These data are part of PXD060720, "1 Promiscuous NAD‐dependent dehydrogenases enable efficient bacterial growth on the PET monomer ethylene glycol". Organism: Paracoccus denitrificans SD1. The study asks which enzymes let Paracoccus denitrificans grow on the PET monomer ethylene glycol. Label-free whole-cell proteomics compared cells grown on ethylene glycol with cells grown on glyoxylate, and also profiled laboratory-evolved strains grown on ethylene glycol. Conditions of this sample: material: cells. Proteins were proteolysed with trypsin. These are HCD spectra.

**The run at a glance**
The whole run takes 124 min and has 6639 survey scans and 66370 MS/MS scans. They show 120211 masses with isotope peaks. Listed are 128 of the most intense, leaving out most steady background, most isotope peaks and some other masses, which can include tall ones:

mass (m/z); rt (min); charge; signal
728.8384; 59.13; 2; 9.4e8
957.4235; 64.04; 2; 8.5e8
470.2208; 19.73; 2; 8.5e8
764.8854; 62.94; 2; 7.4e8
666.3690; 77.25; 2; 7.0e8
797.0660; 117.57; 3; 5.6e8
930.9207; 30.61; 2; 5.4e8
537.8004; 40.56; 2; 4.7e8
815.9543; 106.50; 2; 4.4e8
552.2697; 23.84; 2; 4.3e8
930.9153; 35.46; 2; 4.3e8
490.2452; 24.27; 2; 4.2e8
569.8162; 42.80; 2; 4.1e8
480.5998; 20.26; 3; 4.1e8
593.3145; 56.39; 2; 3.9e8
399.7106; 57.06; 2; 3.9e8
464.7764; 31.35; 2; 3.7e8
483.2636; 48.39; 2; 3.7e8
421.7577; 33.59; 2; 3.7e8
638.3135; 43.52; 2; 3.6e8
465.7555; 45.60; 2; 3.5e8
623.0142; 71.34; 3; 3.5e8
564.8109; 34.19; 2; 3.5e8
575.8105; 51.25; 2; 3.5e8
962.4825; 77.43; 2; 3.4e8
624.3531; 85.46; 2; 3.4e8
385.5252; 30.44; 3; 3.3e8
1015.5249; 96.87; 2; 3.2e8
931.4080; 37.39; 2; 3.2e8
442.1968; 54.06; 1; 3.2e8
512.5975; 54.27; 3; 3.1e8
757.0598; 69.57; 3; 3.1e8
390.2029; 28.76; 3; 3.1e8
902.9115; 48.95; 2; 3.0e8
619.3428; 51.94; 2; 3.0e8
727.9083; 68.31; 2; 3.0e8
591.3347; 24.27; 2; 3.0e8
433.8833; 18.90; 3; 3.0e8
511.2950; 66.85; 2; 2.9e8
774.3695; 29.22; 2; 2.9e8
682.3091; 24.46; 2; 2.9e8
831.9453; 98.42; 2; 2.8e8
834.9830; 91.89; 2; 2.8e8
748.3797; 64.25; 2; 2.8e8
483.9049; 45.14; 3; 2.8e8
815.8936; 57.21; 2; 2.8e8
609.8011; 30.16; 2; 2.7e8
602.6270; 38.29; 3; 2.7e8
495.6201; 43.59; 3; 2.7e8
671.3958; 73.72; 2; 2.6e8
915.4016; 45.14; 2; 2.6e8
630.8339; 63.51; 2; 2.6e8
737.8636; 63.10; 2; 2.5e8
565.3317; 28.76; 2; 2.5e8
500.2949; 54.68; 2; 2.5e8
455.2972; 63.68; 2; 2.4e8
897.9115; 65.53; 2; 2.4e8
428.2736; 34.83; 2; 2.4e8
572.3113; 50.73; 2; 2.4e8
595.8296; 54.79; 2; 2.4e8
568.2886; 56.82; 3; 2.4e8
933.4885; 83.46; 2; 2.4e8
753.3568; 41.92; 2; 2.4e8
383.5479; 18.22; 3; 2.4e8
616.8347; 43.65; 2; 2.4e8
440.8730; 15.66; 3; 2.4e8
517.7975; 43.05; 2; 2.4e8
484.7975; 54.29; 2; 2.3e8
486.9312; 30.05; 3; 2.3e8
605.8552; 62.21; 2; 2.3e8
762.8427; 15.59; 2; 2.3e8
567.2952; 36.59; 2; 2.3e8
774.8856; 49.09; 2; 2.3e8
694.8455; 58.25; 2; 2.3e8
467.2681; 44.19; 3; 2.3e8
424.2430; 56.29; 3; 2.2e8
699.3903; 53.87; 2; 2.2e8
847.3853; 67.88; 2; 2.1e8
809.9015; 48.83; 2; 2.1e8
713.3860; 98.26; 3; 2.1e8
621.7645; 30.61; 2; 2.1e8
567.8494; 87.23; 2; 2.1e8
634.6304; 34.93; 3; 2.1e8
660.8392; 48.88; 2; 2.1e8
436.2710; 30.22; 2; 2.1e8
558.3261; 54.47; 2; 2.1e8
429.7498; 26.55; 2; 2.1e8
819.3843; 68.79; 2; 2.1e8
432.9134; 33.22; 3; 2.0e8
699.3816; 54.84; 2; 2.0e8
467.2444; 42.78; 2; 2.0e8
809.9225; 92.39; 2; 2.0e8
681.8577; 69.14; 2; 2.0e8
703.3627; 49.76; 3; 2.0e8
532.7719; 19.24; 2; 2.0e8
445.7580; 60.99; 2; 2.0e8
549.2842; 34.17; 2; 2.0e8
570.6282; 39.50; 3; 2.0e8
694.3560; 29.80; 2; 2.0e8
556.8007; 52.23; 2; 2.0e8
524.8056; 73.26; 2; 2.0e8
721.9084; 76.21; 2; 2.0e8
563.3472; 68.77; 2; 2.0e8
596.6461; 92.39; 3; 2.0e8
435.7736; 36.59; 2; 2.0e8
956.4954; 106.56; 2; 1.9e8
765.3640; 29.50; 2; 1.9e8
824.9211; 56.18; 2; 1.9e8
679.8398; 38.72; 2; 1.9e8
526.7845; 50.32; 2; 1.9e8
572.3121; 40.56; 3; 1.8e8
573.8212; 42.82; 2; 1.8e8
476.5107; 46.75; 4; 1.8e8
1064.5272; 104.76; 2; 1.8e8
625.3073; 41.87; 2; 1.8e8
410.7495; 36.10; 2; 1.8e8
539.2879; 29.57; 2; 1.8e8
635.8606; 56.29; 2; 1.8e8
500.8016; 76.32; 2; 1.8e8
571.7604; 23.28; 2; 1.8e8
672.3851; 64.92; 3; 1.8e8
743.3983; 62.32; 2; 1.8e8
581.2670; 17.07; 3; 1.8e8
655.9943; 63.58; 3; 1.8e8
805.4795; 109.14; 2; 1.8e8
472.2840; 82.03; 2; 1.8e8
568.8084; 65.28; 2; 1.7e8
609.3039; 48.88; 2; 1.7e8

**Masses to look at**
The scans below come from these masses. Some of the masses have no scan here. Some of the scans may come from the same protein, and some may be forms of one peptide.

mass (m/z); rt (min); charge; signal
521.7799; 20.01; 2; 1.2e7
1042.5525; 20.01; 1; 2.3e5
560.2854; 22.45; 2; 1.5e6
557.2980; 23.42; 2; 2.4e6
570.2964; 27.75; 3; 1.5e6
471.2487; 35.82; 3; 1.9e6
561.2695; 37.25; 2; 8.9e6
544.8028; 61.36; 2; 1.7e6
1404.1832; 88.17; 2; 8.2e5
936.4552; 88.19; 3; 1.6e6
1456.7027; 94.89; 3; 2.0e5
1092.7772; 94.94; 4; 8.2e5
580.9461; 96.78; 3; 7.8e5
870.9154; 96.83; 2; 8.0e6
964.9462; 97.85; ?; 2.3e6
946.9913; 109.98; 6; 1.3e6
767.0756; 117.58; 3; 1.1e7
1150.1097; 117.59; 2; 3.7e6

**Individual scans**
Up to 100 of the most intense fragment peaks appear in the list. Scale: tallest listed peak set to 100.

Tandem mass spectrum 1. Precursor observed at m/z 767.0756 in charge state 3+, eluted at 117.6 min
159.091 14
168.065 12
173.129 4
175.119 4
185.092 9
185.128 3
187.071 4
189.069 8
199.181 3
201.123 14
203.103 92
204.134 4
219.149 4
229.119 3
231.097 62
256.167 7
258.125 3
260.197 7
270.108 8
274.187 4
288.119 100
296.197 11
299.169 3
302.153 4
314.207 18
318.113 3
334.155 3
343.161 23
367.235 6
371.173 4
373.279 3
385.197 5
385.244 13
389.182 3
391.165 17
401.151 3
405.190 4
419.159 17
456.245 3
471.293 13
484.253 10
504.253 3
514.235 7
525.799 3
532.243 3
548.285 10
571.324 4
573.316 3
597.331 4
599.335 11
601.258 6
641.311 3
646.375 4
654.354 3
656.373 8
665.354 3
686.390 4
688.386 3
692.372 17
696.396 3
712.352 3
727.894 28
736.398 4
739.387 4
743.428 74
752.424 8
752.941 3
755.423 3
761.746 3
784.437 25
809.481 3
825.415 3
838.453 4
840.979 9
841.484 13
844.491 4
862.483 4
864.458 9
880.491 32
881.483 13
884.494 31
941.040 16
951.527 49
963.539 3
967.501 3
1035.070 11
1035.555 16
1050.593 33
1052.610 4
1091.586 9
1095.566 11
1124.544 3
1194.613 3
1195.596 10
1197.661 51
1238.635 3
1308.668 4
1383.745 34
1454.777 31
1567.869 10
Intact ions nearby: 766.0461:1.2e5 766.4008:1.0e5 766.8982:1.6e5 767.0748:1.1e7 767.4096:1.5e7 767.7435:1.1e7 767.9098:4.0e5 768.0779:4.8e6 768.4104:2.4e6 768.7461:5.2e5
Putative peptide: TEGMLSLLAWFVAHPSGELIK
Match confidence: very strong, 99%
From: DUF2125 domain-containing protein (Pden_4521, A1BAP1)
Labelled peaks: b3 = 288.119 | a2 = 203.103 | y7 = 743.428 | b2 = 231.097 | y11 = 1197.661 | y9 = 951.527 | y12 = 1383.745 | y10 = 1050.593 | y8 = 880.491 | y16++ = 884.494 | y13 = 1454.777 | y13++ = 727.894 | y14++ = 784.437 | int. LSL = 314.207 | b4 = 419.159 | y12++ = 692.372 | a4 = 391.165 | y17++ = 941.040 | int. LS = 201.123 | imm(W) = 159.091 | y15++ isotope = 841.484 | int. SLLA = 385.244 | int. LSL-H2O = 296.197 | y11++ = 599.335 | y19++ = 1035.070 | y14 = 1567.869 | y15++ = 840.979 | int. PS = 185.092 | int. GM = 189.069 | b3-H2O = 270.108 | y2 = 260.197 | b5-H2O = 514.235 | b6-H2O = 601.258 | int. LS-CO = 173.129 | y8-H2O = 862.483 | int. AWF = 405.190 | y6 = 646.375 | int. GML = 302.153 | int. EG = 187.071 | int. LA = 185.128 | y3 = 373.279 | int. WF = 334.155 | int. AW = 258.125 | b5 = 532.243 | y10++ = 525.799 | int. EGM = 318.113 | int. GMLS = 389.182 | b4-H2O = 401.151
Another precursor seems to contribute: AALVGVEQDVLLGAVQAYLDVR, charge 3, m/z 767.09; its peaks: y1 = 175.119 | b3 = 256.167 | y2 = 274.187 | y6 = 736.398 | y7 = 864.458 | y10 = 1091.586

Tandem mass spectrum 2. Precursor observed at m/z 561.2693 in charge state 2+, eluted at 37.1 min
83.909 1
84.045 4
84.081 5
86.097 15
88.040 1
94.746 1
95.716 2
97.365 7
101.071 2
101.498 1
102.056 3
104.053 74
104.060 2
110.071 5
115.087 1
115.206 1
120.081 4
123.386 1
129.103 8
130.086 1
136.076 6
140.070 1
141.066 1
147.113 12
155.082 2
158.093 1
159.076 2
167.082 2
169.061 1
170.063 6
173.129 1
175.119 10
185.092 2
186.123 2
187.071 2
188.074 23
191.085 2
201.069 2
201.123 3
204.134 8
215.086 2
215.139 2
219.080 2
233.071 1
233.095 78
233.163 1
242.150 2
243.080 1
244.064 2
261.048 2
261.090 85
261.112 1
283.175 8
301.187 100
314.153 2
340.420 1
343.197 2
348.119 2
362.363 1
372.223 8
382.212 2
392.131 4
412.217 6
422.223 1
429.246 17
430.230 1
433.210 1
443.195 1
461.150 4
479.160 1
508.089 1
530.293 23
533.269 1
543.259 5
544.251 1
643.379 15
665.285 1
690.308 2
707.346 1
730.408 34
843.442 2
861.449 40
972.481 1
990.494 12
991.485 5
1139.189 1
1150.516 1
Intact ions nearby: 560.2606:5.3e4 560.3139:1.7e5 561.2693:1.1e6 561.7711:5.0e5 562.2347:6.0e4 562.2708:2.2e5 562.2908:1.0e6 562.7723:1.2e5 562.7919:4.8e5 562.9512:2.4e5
Putative peptide: MEMSLTGAPGK
Match confidence: very strong, 99%
From: DUF2125 domain-containing protein (Pden_4521, A1BAP1)
Labelled peaks: y3 = 301.187 | b2 = 261.090 | a2 = 233.095 | imm(M) = 104.053 | y9 = 861.449 | y8 = 730.408 | y6 = 530.293 | y5 = 429.246 | imm(L/I) = 86.097 | y7 = 643.379 | y1 = 147.113 | y10 = 990.494 | y4 = 372.223 | y1-H2O = 129.103 | y2 = 204.134 | y3-H2O = 283.175 | y5-NH3 = 412.217 | imm(K-NH3) = 84.081 | b4-H2O = 461.150 | imm(E-H2O) = 84.045 | b3 = 392.131 | int. SL = 201.123 | imm(E) = 102.056 | int. MS-CO = 191.085 | int. MS = 219.080 | y2-H2O = 186.123 | int. LTGA = 343.197 | int. LT = 215.139 | int. PG = 155.082 | int. TG = 159.076 | int. EMS = 348.119 | int. MS-H2O = 201.069 | y9-H2O = 843.442 | y9-H2O++ = 422.223 | int. MSLT = 433.210 | int. TG-H2O = 141.066 | y10-H2O = 972.481 | int. SL-CO = 173.129 | b2-H2O = 243.080 | b4 = 479.160 | y1-NH3 = 130.086

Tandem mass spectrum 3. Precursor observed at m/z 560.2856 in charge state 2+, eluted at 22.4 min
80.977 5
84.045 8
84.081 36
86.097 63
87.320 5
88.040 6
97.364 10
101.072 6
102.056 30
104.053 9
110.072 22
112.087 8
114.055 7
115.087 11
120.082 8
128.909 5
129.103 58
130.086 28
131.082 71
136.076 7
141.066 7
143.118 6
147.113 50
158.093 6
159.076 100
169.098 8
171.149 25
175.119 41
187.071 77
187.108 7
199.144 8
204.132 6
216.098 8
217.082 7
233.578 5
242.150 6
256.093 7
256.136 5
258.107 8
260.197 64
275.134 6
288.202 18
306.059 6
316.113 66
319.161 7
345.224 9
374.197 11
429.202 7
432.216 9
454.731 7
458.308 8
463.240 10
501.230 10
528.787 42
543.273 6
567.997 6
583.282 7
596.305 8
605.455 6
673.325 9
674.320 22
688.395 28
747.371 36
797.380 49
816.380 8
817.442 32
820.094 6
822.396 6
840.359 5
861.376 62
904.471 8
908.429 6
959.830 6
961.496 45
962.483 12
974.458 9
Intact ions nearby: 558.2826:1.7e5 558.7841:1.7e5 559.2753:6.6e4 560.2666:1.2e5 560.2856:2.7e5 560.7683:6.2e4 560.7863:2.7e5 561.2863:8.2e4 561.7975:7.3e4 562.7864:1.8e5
Putative peptide: SAGSEETLAVR
Match confidence: very strong, 99%
From: Transcriptional regulator, GntR family (Pden_2922, A1B662)
Labelled peaks: b2 = 159.076 | a2 = 131.082 | imm(L/I) = 86.097 | y9 = 961.496 | y1 = 175.119 | y7 = 817.442 | imm(E) = 102.056 | y6 = 688.395 | y3 = 345.224 | y8 = 904.471 | imm(R-NH3) = 112.087 | b3 = 216.098 | y4 = 458.308 | imm(E-H2O) = 84.045 | b2-H2O = 141.066 | y1-NH3 = 158.093

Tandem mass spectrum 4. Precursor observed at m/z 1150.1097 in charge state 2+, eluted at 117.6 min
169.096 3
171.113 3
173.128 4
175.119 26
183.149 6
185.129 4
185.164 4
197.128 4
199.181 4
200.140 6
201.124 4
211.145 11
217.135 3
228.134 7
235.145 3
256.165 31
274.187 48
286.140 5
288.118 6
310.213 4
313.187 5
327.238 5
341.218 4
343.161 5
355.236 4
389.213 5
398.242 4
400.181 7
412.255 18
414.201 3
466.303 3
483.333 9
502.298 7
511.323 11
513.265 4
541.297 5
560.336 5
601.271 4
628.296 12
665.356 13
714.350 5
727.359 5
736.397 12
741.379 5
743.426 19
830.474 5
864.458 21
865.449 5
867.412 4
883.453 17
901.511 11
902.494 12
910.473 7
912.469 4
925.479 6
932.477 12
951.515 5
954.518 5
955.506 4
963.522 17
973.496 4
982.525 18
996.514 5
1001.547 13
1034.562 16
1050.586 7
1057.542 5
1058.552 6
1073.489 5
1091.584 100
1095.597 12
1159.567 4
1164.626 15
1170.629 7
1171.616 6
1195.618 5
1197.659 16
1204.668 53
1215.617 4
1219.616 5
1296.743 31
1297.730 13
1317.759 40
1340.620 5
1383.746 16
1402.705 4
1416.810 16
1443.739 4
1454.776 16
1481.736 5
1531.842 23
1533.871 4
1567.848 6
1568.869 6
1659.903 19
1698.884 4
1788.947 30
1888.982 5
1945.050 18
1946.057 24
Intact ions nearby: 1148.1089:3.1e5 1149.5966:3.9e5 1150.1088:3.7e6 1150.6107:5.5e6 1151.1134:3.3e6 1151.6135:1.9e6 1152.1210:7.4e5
Same neutral mass as scan 1, at another charge and at about the same time. Shared peaks include that scan's b3, y7, y9, y10, y11, y12, y13 and y14.
Putative peptide: TEGMLSLLAWFVAHPSGELIK
Match confidence: strong, 90%
From: DUF2125 domain-containing protein (Pden_4521, A1BAP1)
Labelled peaks: y7 = 743.426 | y13 = 1454.776 | y11 = 1197.659 | y12 = 1383.746 | y10 = 1050.586 | y14 = 1567.848 | b3 = 288.118 | b7-H2O = 714.350 | y9 = 951.515 | b6-H2O = 601.271

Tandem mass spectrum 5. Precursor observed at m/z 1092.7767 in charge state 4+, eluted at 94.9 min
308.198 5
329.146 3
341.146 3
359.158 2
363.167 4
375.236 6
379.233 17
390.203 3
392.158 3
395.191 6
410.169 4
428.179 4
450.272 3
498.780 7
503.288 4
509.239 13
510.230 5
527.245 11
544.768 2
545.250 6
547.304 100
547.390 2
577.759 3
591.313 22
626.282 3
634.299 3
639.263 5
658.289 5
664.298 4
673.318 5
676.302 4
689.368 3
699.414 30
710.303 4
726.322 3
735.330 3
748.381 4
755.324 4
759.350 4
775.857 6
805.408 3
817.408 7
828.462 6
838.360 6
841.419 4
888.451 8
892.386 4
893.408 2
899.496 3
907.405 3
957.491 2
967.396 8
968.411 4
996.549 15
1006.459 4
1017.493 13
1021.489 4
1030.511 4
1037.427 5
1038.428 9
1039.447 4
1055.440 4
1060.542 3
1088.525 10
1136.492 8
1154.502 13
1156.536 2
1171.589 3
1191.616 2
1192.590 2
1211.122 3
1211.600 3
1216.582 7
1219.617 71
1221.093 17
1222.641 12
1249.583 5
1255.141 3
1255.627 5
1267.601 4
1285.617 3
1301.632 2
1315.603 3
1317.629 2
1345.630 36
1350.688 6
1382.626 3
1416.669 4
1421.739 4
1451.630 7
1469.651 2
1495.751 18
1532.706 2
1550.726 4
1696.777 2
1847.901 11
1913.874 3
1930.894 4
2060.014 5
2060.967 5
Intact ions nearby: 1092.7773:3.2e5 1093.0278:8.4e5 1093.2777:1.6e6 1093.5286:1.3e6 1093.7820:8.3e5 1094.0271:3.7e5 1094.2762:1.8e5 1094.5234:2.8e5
Putative peptide: EQTSVMTDYVIDSVQYAPPLAPDPEAEAQEPPAEPQVISR
Match confidence: very strong, 99%
From: DUF2125 domain-containing protein (Pden_4521, A1BAP1)
Labelled peaks: y10++ = 547.304 | y23++ = 1219.617 | y6 = 699.414 | int. PPLAPD = 591.313 | int. APPL = 379.233 | y9 = 996.549 | b10 = 1154.502 | y11 = 1222.641 | y17 = 1847.901 | b5-H2O = 527.245 | prec-NH3++++ = 1088.525 | b9-NH3 = 1038.428 | b10-H2O = 1136.492 | b13-H2O = 1451.630 | y9++ = 498.780 | y12 = 1350.688 | y7 = 828.462 | b5 = 545.250 | y3 = 375.236 | int. EPPA = 395.191 | b9-H2O = 1037.427 | y19 = 2060.014 | b11-H2O = 1249.583 | int. PPL = 308.198 | b6-H2O = 658.289 | int. PDPEAE = 639.263 | b14-H2O = 1550.726 | y19-H2O++ = 1021.489 | b6 = 676.302 | y13 = 1421.739 | b4-H2O = 428.179 | b11 = 1267.601 | b9 = 1055.440 | b17 = 1930.894 | y19++ = 1030.511 | int. QYA = 363.167 | b8 = 892.386 | b3-H2O = 341.146 | int. EAQ = 329.146 | y23-NH3++ = 1211.122 | b17-NH3 = 1913.874 | y8 = 899.496 | y24++ = 1255.141 | int. PEAEAQ = 626.282 | b12 = 1382.626 | b15 = 1696.777 | b3 = 359.158 | b13 = 1469.651

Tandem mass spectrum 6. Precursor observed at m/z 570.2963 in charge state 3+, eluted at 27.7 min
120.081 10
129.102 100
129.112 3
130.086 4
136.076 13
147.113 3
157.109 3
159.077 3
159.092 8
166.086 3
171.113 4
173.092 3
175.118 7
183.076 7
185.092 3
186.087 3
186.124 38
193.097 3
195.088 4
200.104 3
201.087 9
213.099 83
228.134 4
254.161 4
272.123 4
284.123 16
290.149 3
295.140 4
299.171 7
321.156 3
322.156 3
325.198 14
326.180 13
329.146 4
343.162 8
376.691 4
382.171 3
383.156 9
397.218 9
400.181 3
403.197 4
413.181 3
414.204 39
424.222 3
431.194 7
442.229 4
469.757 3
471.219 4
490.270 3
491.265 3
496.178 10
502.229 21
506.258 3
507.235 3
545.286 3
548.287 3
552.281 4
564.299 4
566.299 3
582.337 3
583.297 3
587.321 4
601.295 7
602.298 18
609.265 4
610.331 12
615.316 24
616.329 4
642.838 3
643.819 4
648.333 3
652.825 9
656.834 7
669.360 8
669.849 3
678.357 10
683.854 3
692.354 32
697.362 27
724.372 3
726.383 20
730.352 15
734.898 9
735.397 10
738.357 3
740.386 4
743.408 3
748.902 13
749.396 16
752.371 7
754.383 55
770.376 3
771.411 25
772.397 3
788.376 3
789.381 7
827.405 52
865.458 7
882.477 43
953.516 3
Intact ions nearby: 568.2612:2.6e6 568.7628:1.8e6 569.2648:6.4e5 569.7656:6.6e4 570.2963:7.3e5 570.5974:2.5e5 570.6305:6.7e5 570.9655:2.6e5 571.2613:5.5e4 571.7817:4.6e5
Putative peptide: RPAPSTSGKPDAFAIHG
Match confidence: very strong, 99%
From: Transcriptional regulator, GntR family (Pden_2922, A1B662)
Labelled peaks: y2 = 213.099 | b8 = 754.383 | y8 = 827.405 | b9 = 882.477 | y8++ = 414.204 | int. GK = 186.124 | b14++ = 692.354 | b7 = 697.362 | y6 = 615.316 | int. PDAFA = 502.229 | a8 = 726.383 | int. PDA = 284.123 | y7 = 730.352 | b3 = 325.198 | b15++ = 748.902 | y3 = 326.180 | b6 = 610.331 | imm(F) = 120.081 | y4 = 397.218 | int. PDAF = 431.194 | b9-NH3 = 865.458 | b13++ = 656.834 | y2-H2O = 195.088 | b2 = 254.161 | b15-NH3++ = 740.386 | prec-H2O+++ = 564.299 | b12++ = 583.297 | a1 = 129.112 | int. PS = 185.092 | b10++ = 490.270 | b5-H2O = 491.265 | int. AFA = 290.149 | a6 = 582.337

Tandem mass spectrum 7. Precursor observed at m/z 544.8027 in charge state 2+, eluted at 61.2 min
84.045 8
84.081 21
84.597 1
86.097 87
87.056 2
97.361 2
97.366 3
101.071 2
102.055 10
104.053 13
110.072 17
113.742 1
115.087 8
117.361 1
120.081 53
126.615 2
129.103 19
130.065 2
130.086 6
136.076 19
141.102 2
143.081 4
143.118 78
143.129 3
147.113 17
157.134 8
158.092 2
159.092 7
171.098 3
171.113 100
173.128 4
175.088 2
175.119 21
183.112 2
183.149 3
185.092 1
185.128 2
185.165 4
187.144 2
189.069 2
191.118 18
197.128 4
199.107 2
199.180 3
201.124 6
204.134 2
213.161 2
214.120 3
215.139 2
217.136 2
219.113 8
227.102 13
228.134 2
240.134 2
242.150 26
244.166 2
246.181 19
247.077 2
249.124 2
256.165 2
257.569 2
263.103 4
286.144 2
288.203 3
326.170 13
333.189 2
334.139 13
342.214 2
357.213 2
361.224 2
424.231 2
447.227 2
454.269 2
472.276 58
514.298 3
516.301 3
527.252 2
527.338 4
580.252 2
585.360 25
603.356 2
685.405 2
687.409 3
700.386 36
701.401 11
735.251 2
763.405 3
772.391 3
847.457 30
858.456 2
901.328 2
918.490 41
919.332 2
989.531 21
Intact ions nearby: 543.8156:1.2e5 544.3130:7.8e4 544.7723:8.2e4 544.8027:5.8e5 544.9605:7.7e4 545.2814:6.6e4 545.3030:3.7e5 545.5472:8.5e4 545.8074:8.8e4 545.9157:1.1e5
Putative peptide: VAAFDLPEVK
Match confidence: very strong, 99%
From: Transcriptional regulator, GntR family (Pden_2922, A1B662)
Labelled peaks: b2 = 171.113 | imm(L/I) = 86.097 | a2 = 143.118 | y4 = 472.276 | imm(F) = 120.081 | y8 = 918.490 | y6 = 700.386 | y7 = 847.457 | b3 = 242.150 | y5 = 585.360 | y9 = 989.531 | imm(K-NH3) = 84.081 | y1-H2O = 129.103 | y2 = 246.181 | int. AF-CO = 191.118 | y1 = 147.113 | int. PE = 227.102 | int. AFD = 334.139 | int. DLP = 326.170 | imm(E) = 102.055 | int. AF = 219.113 | int. AA-CO = 115.087 | imm(E-H2O) = 84.045 | y1-NH3 = 130.086 | int. FD = 263.103 | int. AA = 143.081 | y3-H2O = 357.213 | int. AFDL = 447.227 | int. PE-CO = 199.107 | y4-H2O = 454.269 | y7++ = 424.231

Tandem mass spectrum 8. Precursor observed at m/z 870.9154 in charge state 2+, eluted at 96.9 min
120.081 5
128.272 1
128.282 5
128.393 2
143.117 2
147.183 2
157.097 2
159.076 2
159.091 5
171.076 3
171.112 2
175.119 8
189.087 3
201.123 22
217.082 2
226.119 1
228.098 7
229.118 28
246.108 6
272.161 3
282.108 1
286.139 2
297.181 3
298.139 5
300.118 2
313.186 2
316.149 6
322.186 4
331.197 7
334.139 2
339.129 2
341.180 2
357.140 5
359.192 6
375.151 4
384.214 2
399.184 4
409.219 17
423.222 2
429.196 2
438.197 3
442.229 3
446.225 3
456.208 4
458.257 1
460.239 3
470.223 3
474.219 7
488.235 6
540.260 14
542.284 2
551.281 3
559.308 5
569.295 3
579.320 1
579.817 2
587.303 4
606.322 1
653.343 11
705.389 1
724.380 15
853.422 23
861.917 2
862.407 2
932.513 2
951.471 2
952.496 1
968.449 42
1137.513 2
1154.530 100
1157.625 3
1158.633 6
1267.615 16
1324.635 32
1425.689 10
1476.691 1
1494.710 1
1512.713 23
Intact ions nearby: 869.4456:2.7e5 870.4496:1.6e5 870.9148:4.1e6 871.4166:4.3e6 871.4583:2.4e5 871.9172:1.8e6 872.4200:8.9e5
Putative peptide: VESTGIWDEALMSFR
Match confidence: very strong, 99%
From: DUF2125 domain-containing protein (Pden_4521, A1BAP1)
Labelled peaks: y9 = 1154.530 | y8 = 968.449 | y11 = 1324.635 | b2 = 229.118 | y13 = 1512.713 | y7 = 853.422 | a2 = 201.123 | y3 = 409.219 | y10 = 1267.615 | y6 = 724.380 | y4 = 540.260 | y5 = 653.343 | y12 = 1425.689 | y1 = 175.119 | int. STG-H2O = 228.098 | b5 = 474.219 | int. STGI = 359.192 | int. STG = 246.108 | b3 = 316.149 | a6 = 559.308 | imm(W) = 159.091 | b3-H2O = 298.139 | imm(F) = 120.081 | b5-H2O = 456.208 | b4-H2O = 399.184 | b6 = 587.303 | y2 = 322.186 | int. ESTG = 375.151 | int. ST = 189.087 | b6-H2O = 569.295 | int. ST-H2O = 171.076 | int. TGI = 272.161 | a5 = 446.225 | int. GI-CO = 143.117 | int. GI = 171.112 | prec-H2O++ = 861.917 | int. ES = 217.082 | int. TG = 159.076 | int. DEAL = 429.196 | prec-NH3++ = 862.407 | y13-H2O = 1494.710

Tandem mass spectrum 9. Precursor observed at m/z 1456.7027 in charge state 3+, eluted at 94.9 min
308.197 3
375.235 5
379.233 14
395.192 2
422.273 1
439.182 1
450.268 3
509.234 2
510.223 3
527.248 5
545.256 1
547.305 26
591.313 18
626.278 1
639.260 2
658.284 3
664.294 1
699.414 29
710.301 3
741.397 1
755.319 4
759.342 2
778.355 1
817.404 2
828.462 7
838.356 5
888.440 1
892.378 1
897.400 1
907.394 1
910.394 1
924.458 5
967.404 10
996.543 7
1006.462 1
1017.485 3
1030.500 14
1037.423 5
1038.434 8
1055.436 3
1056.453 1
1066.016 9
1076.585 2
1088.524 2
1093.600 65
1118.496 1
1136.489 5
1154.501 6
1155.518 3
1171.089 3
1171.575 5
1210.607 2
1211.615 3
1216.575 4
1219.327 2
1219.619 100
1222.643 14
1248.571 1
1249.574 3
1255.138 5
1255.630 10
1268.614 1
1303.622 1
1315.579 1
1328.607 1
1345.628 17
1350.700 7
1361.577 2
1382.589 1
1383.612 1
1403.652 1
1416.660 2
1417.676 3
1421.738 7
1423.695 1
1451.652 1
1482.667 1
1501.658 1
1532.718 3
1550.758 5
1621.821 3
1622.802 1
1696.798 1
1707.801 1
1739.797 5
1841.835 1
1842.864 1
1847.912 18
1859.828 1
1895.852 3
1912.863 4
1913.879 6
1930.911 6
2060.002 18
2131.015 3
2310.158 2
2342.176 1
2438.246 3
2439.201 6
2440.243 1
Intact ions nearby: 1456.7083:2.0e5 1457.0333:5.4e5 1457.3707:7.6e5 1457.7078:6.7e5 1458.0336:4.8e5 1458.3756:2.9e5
The same neutral mass as scan 5, at another charge and at about the same time. Shared peaks include that scan's y11, y12, y13, y17, y19, y19++, y23++ and y24++.
Putative peptide: EQTSVMTDYVIDSVQYAPPLAPDPEAEAQEPPAEPQVISR
Match confidence: very strong, 99%
From: DUF2125 domain-containing protein (Pden_4521, A1BAP1)
Labelled peaks: y23++ = 1219.619 | y10 = 1093.600 | y6 = 699.414 | y10++ = 547.305 | y17 = 1847.912 | y19 = 2060.002 | int. PPLAPD = 591.313 | int. APPL = 379.233 | y19++ = 1030.500 | y11 = 1222.643 | y24++ isotope = 1255.630 | y20++ = 1066.016 | y7 = 828.462 | y13 = 1421.738 | y12 = 1350.700 | y9 = 996.543 | b10 = 1154.501 | b17-NH3 = 1913.879 | b10-H2O = 1136.489 | y14 = 1550.758 | y17++ = 924.458 | y24++ = 1255.138 | b5-H2O = 527.248 | b9-H2O = 1037.423 | y3 = 375.235 | b17-H2O = 1912.863 | int. PDPEA = 510.223 | b11-H2O = 1249.574 | int. PPL = 308.197 | y20 = 2131.015 | b6-H2O = 658.284 | b9 = 1055.436 | y23 = 2438.246 | y22++ = 1171.089 | y15 = 1621.821 | y10-NH3 = 1076.585 | b7-H2O = 759.342 | y23-H2O++ = 1210.607 | int. EPPA = 395.192 | int. PDPEAE = 639.260 | b8 = 892.378 | b13-H2O = 1451.652 | int. PDPE = 439.182 | b16-H2O = 1841.835 | b16 = 1859.828 | b15 = 1696.798 | int. PEAEAQ = 626.278 | b5 = 545.256

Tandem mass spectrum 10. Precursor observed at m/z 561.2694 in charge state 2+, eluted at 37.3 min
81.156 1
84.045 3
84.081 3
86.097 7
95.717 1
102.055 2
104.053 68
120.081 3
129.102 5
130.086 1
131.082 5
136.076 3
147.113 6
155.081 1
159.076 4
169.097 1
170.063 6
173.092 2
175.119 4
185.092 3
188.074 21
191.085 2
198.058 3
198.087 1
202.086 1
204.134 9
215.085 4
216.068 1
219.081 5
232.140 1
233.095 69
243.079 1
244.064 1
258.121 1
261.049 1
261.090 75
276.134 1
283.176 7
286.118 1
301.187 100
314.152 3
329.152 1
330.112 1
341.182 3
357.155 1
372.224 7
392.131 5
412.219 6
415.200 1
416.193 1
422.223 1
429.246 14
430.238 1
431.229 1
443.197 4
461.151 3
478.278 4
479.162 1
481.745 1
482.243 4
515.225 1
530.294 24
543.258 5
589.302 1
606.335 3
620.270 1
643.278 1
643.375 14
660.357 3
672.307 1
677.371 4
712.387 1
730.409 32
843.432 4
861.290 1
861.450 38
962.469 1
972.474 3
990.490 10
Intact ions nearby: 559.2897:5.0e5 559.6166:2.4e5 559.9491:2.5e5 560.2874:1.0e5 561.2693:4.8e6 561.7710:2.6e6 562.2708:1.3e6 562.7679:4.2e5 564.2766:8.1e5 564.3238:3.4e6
Same precursor as scan 2 and at about the same time. Shared peaks include scan 2's y3, y4, y5, y6, y7, y8, y9 and y10.
Putative peptide: MEMSLTGAPGK
Match confidence: very strong, 99%
From: DUF2125 domain-containing protein (Pden_4521, A1BAP1)
Labelled peaks: y3 = 301.187 | b2 = 261.090 | a2 = 233.095 | imm(M) = 104.053 | y9 = 861.450 | y8 = 730.409 | y6 = 530.294 | y5 = 429.246 | y7 = 643.375 | y10 = 990.490 | y2 = 204.134 | y4 = 372.224 | y3-H2O = 283.176 | imm(L/I) = 86.097 | y1 = 147.113 | y5-NH3 = 412.219 | b3 = 392.131 | y1-H2O = 129.102 | int. MS = 219.081 | int. TG-CO = 131.082 | y9-H2O = 843.432 | int. TG = 159.076 | y10-H2O = 972.474 | imm(E-H2O) = 84.045 | imm(K-NH3) = 84.081 | b4-H2O = 461.151 | int. MS-CO = 191.085 | imm(E) = 102.055 | int. PG = 155.081 | y9++ = 431.229 | y1-NH3 = 130.086 | y9-H2O++ = 422.223 | b4 = 479.162 | b2-H2O = 243.079 | int. AP = 169.097

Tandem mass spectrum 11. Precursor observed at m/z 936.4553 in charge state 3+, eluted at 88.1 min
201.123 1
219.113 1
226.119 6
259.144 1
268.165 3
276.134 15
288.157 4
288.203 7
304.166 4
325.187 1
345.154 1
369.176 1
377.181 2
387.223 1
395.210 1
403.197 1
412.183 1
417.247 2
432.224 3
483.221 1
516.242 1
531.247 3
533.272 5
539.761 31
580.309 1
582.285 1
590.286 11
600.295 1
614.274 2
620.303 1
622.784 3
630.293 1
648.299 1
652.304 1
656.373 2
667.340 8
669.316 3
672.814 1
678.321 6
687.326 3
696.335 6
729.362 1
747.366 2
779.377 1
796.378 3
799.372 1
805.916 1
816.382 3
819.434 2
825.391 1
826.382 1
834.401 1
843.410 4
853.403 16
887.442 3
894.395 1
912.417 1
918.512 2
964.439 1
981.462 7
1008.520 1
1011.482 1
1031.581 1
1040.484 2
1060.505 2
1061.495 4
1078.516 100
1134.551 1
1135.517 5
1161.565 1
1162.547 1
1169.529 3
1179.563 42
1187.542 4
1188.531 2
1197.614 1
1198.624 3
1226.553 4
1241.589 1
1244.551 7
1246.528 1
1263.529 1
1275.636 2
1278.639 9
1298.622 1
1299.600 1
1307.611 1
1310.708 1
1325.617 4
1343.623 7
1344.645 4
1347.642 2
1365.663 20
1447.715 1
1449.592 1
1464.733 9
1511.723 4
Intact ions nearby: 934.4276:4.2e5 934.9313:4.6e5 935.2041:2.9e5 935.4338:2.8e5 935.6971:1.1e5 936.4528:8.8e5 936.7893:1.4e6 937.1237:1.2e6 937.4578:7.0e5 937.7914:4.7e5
Putative peptide: GVFQTYFGGTEGVVSVTPQGESYELR
Match confidence: very strong, 99%
From: DUF2125 domain-containing protein (Pden_4521, A1BAP1)
Labelled peaks: y9 = 1078.516 | y10 = 1179.563 | y9++ = 539.761 | y12 = 1365.663 | y7 = 853.403 | int. FQ = 276.134 | y10++ = 590.286 | y13 = 1464.733 | y11 = 1278.639 | y5 = 667.340 | b12 = 1244.551 | y2 = 288.203 | y8 = 981.462 | b13 = 1343.623 | b6 = 696.335 | b6-H2O = 678.321 | int. PQ = 226.119 | b5 = 533.272 | y9-NH3 = 1061.495 | int. SVT = 288.157 | b12-H2O = 1226.553 | b15-H2O = 1511.723 | b7 = 843.410 | b13-H2O = 1325.617 | b3 = 304.166 | b11 = 1187.542 | b11-H2O = 1169.529 | y9-NH3++ = 531.247 | b4 = 432.224 | y6 = 796.378 | y9-H2O = 1060.505 | y12-H2O = 1347.642 | b10-H2O = 1040.484 | int. FQT = 377.181 | y3 = 417.247 | y10-NH3 = 1162.547 | int. VT = 201.123 | int. PQGE = 412.183 | b7-H2O = 825.391 | int. VSVT = 387.223 | y8-NH3 = 964.439 | b7-NH3 = 826.382 | y13-NH3 = 1447.715 | y4 = 580.309 | b5-NH3 = 516.242

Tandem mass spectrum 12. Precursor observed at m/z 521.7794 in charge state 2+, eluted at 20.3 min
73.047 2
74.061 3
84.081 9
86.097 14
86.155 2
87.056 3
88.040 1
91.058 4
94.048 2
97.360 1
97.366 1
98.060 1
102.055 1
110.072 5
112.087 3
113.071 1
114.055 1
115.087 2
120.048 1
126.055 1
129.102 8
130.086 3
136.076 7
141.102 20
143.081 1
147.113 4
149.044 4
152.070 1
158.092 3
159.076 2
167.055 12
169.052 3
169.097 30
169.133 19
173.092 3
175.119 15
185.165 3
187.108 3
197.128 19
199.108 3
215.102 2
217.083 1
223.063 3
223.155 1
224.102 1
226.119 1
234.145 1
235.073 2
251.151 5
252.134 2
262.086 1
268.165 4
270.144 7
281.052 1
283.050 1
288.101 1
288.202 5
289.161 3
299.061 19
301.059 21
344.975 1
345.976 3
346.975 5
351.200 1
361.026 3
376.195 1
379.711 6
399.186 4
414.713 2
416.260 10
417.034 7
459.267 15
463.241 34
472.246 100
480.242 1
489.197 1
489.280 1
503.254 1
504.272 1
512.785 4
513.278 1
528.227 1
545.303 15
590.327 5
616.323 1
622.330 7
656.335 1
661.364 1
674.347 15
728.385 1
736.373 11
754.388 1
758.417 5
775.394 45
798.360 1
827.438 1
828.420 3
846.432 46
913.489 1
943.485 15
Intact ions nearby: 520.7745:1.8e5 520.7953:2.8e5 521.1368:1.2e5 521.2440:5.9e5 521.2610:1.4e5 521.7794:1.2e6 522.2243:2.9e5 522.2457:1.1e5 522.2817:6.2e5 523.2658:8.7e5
Putative peptide: VPATEEGALR
Match confidence: very strong, 99%
From: DUF2125 domain-containing protein (Pden_4521, A1BAP1)
Labelled peaks: y9++ = 472.246 | y8 = 846.432 | y7 = 775.394 | y9-H2O++ = 463.241 | int. PA = 169.097 | int. PA-CO = 141.102 | a2 = 169.133 | b2 = 197.128 | y6 = 674.347 | y9 = 943.485 | y1 = 175.119 | y5 = 545.303 | imm(L/I) = 86.097 | y4 = 416.260 | int. PAT = 270.144 | y2 = 288.202 | b3 = 268.165 | int. PATE = 399.186 | y1-NH3 = 158.092 | y8-H2O = 828.420 | imm(R-NH3) = 112.087 | imm(T) = 74.061 | int. AT = 173.092 | y8-H2O++ = 414.713 | int. PAT-H2O = 252.134 | int. PATEE = 528.227 | imm(E) = 102.055 | b5-H2O = 480.242 | y6-H2O = 656.335 | b4-H2O = 351.200

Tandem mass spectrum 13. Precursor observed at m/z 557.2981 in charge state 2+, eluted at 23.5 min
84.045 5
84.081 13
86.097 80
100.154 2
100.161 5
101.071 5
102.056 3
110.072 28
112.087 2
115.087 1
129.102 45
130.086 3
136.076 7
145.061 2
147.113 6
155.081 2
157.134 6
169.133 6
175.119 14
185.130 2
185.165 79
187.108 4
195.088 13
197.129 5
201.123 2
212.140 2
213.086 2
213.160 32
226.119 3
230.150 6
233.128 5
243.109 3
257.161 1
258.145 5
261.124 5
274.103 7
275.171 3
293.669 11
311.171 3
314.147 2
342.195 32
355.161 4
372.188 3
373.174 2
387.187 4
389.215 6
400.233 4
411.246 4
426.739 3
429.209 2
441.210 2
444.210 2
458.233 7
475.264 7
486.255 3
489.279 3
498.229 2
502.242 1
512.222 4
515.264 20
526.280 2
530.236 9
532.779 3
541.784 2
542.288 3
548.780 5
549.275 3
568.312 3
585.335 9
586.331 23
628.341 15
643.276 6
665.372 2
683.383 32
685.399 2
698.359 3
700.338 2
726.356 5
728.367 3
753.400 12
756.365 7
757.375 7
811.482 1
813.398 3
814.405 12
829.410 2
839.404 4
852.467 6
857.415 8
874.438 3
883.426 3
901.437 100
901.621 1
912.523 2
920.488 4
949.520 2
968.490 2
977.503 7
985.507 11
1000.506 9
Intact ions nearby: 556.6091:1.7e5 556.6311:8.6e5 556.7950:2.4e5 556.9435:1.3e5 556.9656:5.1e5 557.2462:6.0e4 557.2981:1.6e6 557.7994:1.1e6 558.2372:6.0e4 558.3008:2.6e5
Putative peptide: IVSGEIGPGER
Match confidence: very strong, 99%
From: Transcriptional regulator, GntR family (Pden_2922, A1B662)
Labelled peaks: y9 = 901.437 | imm(L/I) = 86.097 | a2 = 185.165 | b2 = 213.160 | y6 = 628.341 | y1 = 175.119 | y8 = 814.405 | y10 = 1000.506 | int. SGE = 274.103 | y4 = 458.233 | prec-NH3++ = 548.780 | imm(E-H2O) = 84.045 | int. SGEI = 387.187 | int. VS = 187.108 | imm(E) = 102.056 | y9-H2O = 883.426 | b5 = 486.255 | int. SG = 145.061 | y5-NH3 = 498.229 | imm(R-NH3) = 112.087 | y4-NH3 = 441.210 | int. GP = 155.081 | int. VSGE = 373.174

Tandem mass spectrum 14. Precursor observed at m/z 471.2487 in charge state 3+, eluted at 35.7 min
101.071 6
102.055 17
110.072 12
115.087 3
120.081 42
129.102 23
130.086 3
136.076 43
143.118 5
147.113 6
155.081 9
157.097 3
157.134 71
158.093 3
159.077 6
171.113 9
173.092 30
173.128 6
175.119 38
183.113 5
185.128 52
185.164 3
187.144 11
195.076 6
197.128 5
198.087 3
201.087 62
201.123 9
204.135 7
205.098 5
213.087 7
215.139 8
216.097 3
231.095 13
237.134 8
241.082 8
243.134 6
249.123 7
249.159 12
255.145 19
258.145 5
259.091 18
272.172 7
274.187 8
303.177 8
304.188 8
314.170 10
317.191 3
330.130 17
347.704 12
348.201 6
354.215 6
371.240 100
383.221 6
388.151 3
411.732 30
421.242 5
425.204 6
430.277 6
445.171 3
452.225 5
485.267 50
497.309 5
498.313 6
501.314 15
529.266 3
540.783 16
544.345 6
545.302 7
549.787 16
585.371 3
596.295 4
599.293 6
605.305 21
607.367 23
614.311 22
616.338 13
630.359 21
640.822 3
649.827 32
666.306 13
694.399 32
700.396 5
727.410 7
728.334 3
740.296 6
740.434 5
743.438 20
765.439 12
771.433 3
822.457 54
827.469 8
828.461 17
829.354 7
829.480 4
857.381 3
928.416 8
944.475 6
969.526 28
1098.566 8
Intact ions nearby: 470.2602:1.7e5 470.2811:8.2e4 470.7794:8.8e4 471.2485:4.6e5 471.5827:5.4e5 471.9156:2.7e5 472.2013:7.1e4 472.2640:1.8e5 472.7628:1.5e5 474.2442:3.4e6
Putative peptide: IAEEFGASHVPVR
Match confidence: very strong, 99%
From: Transcriptional regulator, GntR family (Pden_2922, A1B662)
Labelled peaks: y3 = 371.240 | a2 = 157.134 | int. AE = 201.087 | y8 = 822.457 | b2 = 185.128 | y9++ = 485.267 | imm(F) = 120.081 | y1 = 175.119 | y6 = 694.399 | y12++ = 649.827 | int. AE-CO = 173.092 | y8++ = 411.732 | y9 = 969.526 | y5 = 607.367 | y11++ = 614.311 | y11-H2O++ = 605.305 | int. EE = 259.091 | int. AEE = 330.130 | imm(E) = 102.055 | y10-H2O++ = 540.783 | y10++ = 549.787 | int. EE-CO = 231.095 | y6++ = 347.704 | imm(H) = 110.072 | y7 = 765.439 | b3 = 314.170 | int. HV = 237.134 | int. EE-H2O = 241.082 | y5++ = 304.188 | y10 = 1098.566 | y2 = 274.187 | y3-NH3 = 354.215 | int. AS = 159.077 | b4-H2O = 425.204 | y7++ = 383.221 | int. FG = 205.098 | int. VP = 197.128 | y1-NH3 = 158.093 | y12-H2O++ = 640.822 | int. GAS-H2O = 198.087 | int. GAS = 216.097

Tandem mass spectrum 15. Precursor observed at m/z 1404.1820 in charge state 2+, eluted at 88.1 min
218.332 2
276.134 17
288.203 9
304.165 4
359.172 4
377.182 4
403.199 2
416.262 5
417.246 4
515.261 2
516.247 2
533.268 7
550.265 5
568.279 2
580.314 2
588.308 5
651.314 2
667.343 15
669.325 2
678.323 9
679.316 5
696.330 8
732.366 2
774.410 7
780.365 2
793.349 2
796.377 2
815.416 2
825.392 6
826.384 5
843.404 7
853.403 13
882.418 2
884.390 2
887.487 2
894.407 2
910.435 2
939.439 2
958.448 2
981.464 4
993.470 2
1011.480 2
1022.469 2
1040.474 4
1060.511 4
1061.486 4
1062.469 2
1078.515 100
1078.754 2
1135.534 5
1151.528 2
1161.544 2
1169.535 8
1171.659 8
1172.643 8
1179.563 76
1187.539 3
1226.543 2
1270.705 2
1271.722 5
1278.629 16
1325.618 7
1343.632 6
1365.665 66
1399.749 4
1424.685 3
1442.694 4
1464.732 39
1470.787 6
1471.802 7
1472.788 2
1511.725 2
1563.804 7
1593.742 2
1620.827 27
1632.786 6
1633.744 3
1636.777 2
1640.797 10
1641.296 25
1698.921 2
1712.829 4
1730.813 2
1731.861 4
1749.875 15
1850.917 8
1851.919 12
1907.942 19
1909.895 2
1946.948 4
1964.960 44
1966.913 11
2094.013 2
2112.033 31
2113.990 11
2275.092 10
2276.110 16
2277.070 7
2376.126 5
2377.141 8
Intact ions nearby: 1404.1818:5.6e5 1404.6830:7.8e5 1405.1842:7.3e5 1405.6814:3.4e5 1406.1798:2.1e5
The same neutral mass as scan 11, at another charge and at about the same time. Shared peaks include scan 11's y6, y7, y8, y9, y10, y11, y12 and y13.
Putative peptide: GVFQTYFGGTEGVVSVTPQGESYELR
Match confidence: very strong, 99%
From: DUF2125 domain-containing protein (Pden_4521, A1BAP1)
Labelled peaks: y9 = 1078.515 | y10 = 1179.563 | y12 = 1365.665 | y19 = 1964.960 | y13 = 1464.732 | y20 = 2112.033 | y15 = 1620.827 | y18 = 1907.942 | int. FQ = 276.134 | y21 isotope = 2276.110 | y11 = 1278.629 | y16 = 1749.875 | y5 = 667.343 | y7 = 853.403 | y17 isotope = 1851.919 | y21 = 2275.092 | b6-H2O = 678.323 | y2 = 288.203 | y22 isotope = 2377.141 | y17 = 1850.917 | b11-H2O = 1169.535 | b6 = 696.330 | b13-H2O = 1325.618 | y14 = 1563.804 | b5 = 533.268 | b7 = 843.404 | b13 = 1343.632 | b7-H2O = 825.392 | b6-NH3 = 679.316 | y22 = 2376.126 | b7-NH3 = 826.384 | y9-NH3 = 1061.486 | int. FQT-H2O = 359.172 | y8 = 981.464 | y3 = 417.246 | int. FQT = 377.182 | b3 = 304.165 | b10-H2O = 1040.474 | y16-H2O = 1731.861 | y19-H2O = 1946.948 | b17-NH3 = 1712.829 | b14 = 1442.694 | y9-H2O = 1060.511 | b11 = 1187.539 | b14-H2O = 1424.685 | b12-H2O = 1226.543 | y10-H2O = 1161.544 | y20-H2O = 2094.013 | y4 = 580.314 | b5-H2O = 515.261 | b15-H2O = 1511.725 | b8-H2O = 882.418 | b9-H2O = 939.439 | b5-NH3 = 516.247 | y6 = 796.377

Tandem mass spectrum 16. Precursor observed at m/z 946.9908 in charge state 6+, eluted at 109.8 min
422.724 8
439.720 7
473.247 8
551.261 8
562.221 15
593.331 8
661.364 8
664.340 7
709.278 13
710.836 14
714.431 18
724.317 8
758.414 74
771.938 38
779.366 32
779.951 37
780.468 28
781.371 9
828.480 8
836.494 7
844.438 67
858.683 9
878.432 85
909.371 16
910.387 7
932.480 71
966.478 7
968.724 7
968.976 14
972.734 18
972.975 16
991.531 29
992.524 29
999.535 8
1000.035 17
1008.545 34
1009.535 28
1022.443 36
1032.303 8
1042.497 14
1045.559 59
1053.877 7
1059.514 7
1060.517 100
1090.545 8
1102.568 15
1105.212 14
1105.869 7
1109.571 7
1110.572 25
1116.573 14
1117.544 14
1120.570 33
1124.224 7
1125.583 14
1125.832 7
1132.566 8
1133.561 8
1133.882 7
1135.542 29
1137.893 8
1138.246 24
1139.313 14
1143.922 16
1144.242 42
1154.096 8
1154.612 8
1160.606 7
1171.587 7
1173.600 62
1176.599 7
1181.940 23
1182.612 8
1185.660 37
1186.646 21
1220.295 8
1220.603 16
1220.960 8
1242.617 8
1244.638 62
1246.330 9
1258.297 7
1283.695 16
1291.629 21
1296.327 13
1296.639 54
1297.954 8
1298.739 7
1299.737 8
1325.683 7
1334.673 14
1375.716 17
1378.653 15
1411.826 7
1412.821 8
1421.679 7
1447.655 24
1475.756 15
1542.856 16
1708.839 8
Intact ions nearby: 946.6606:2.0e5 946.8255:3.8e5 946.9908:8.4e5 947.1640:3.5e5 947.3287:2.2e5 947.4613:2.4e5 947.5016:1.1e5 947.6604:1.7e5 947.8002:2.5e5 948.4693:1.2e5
Putative peptide: no peptide assigned

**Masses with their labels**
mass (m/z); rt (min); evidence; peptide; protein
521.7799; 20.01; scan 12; VPATEEGALR; DUF2125 domain-containing protein (A1BAP1)
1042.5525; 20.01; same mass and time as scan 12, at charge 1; VPATEEGALR; DUF2125 domain-containing protein (A1BAP1)
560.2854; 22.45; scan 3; SAGSEETLAVR; Transcriptional regulator, GntR family (A1B662)
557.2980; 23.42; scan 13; IVSGEIGPGER; Transcriptional regulator, GntR family (A1B662)
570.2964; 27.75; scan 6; RPAPSTSGKPDAFAIHG; Transcriptional regulator, GntR family (A1B662)
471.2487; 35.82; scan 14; IAEEFGASHVPVR; Transcriptional regulator, GntR family (A1B662)
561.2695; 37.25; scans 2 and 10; MEMSLTGAPGK; DUF2125 domain-containing protein (A1BAP1)
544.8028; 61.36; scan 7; VAAFDLPEVK; Transcriptional regulator, GntR family (A1B662)
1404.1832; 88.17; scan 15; GVFQTYFGGTEGVVSVTPQGESYELR; DUF2125 domain-containing protein (A1BAP1)
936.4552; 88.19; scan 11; GVFQTYFGGTEGVVSVTPQGESYELR; DUF2125 domain-containing protein (A1BAP1)
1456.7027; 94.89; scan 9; EQTSVMTDYVIDSVQYAPPLAPDPEAEAQEPPAEPQVISR; DUF2125 domain-containing protein (A1BAP1)
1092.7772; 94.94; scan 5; EQTSVMTDYVIDSVQYAPPLAPDPEAEAQEPPAEPQVISR; DUF2125 domain-containing protein (A1BAP1)
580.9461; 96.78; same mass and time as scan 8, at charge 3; VESTGIWDEALMSFR; DUF2125 domain-containing protein (A1BAP1)
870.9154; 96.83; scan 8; VESTGIWDEALMSFR; DUF2125 domain-containing protein (A1BAP1)
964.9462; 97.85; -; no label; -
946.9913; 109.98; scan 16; no label; -
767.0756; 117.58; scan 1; TEGMLSLLAWFVAHPSGELIK; DUF2125 domain-containing protein (A1BAP1)
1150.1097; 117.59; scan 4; TEGMLSLLAWFVAHPSGELIK; DUF2125 domain-containing protein (A1BAP1)

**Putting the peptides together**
- Scans 1, 2, 4, 5, 8, 9, 10, 11, 12 and 15: 6 peptides of DUF2125 domain-containing protein (Pden_4521, A1BAP1). These scans cover residues 22-31, 34-59, 119-173, 181-191 and 241-261 of its 500 residues.
- Scans 3, 6, 7, 13 and 14: 5 peptides of Transcriptional regulator, GntR family (Pden_2922, A1B662). These scans cover residues 2-12, 21-31, 37-49, 71-80 and 205-221 of its 221 residues.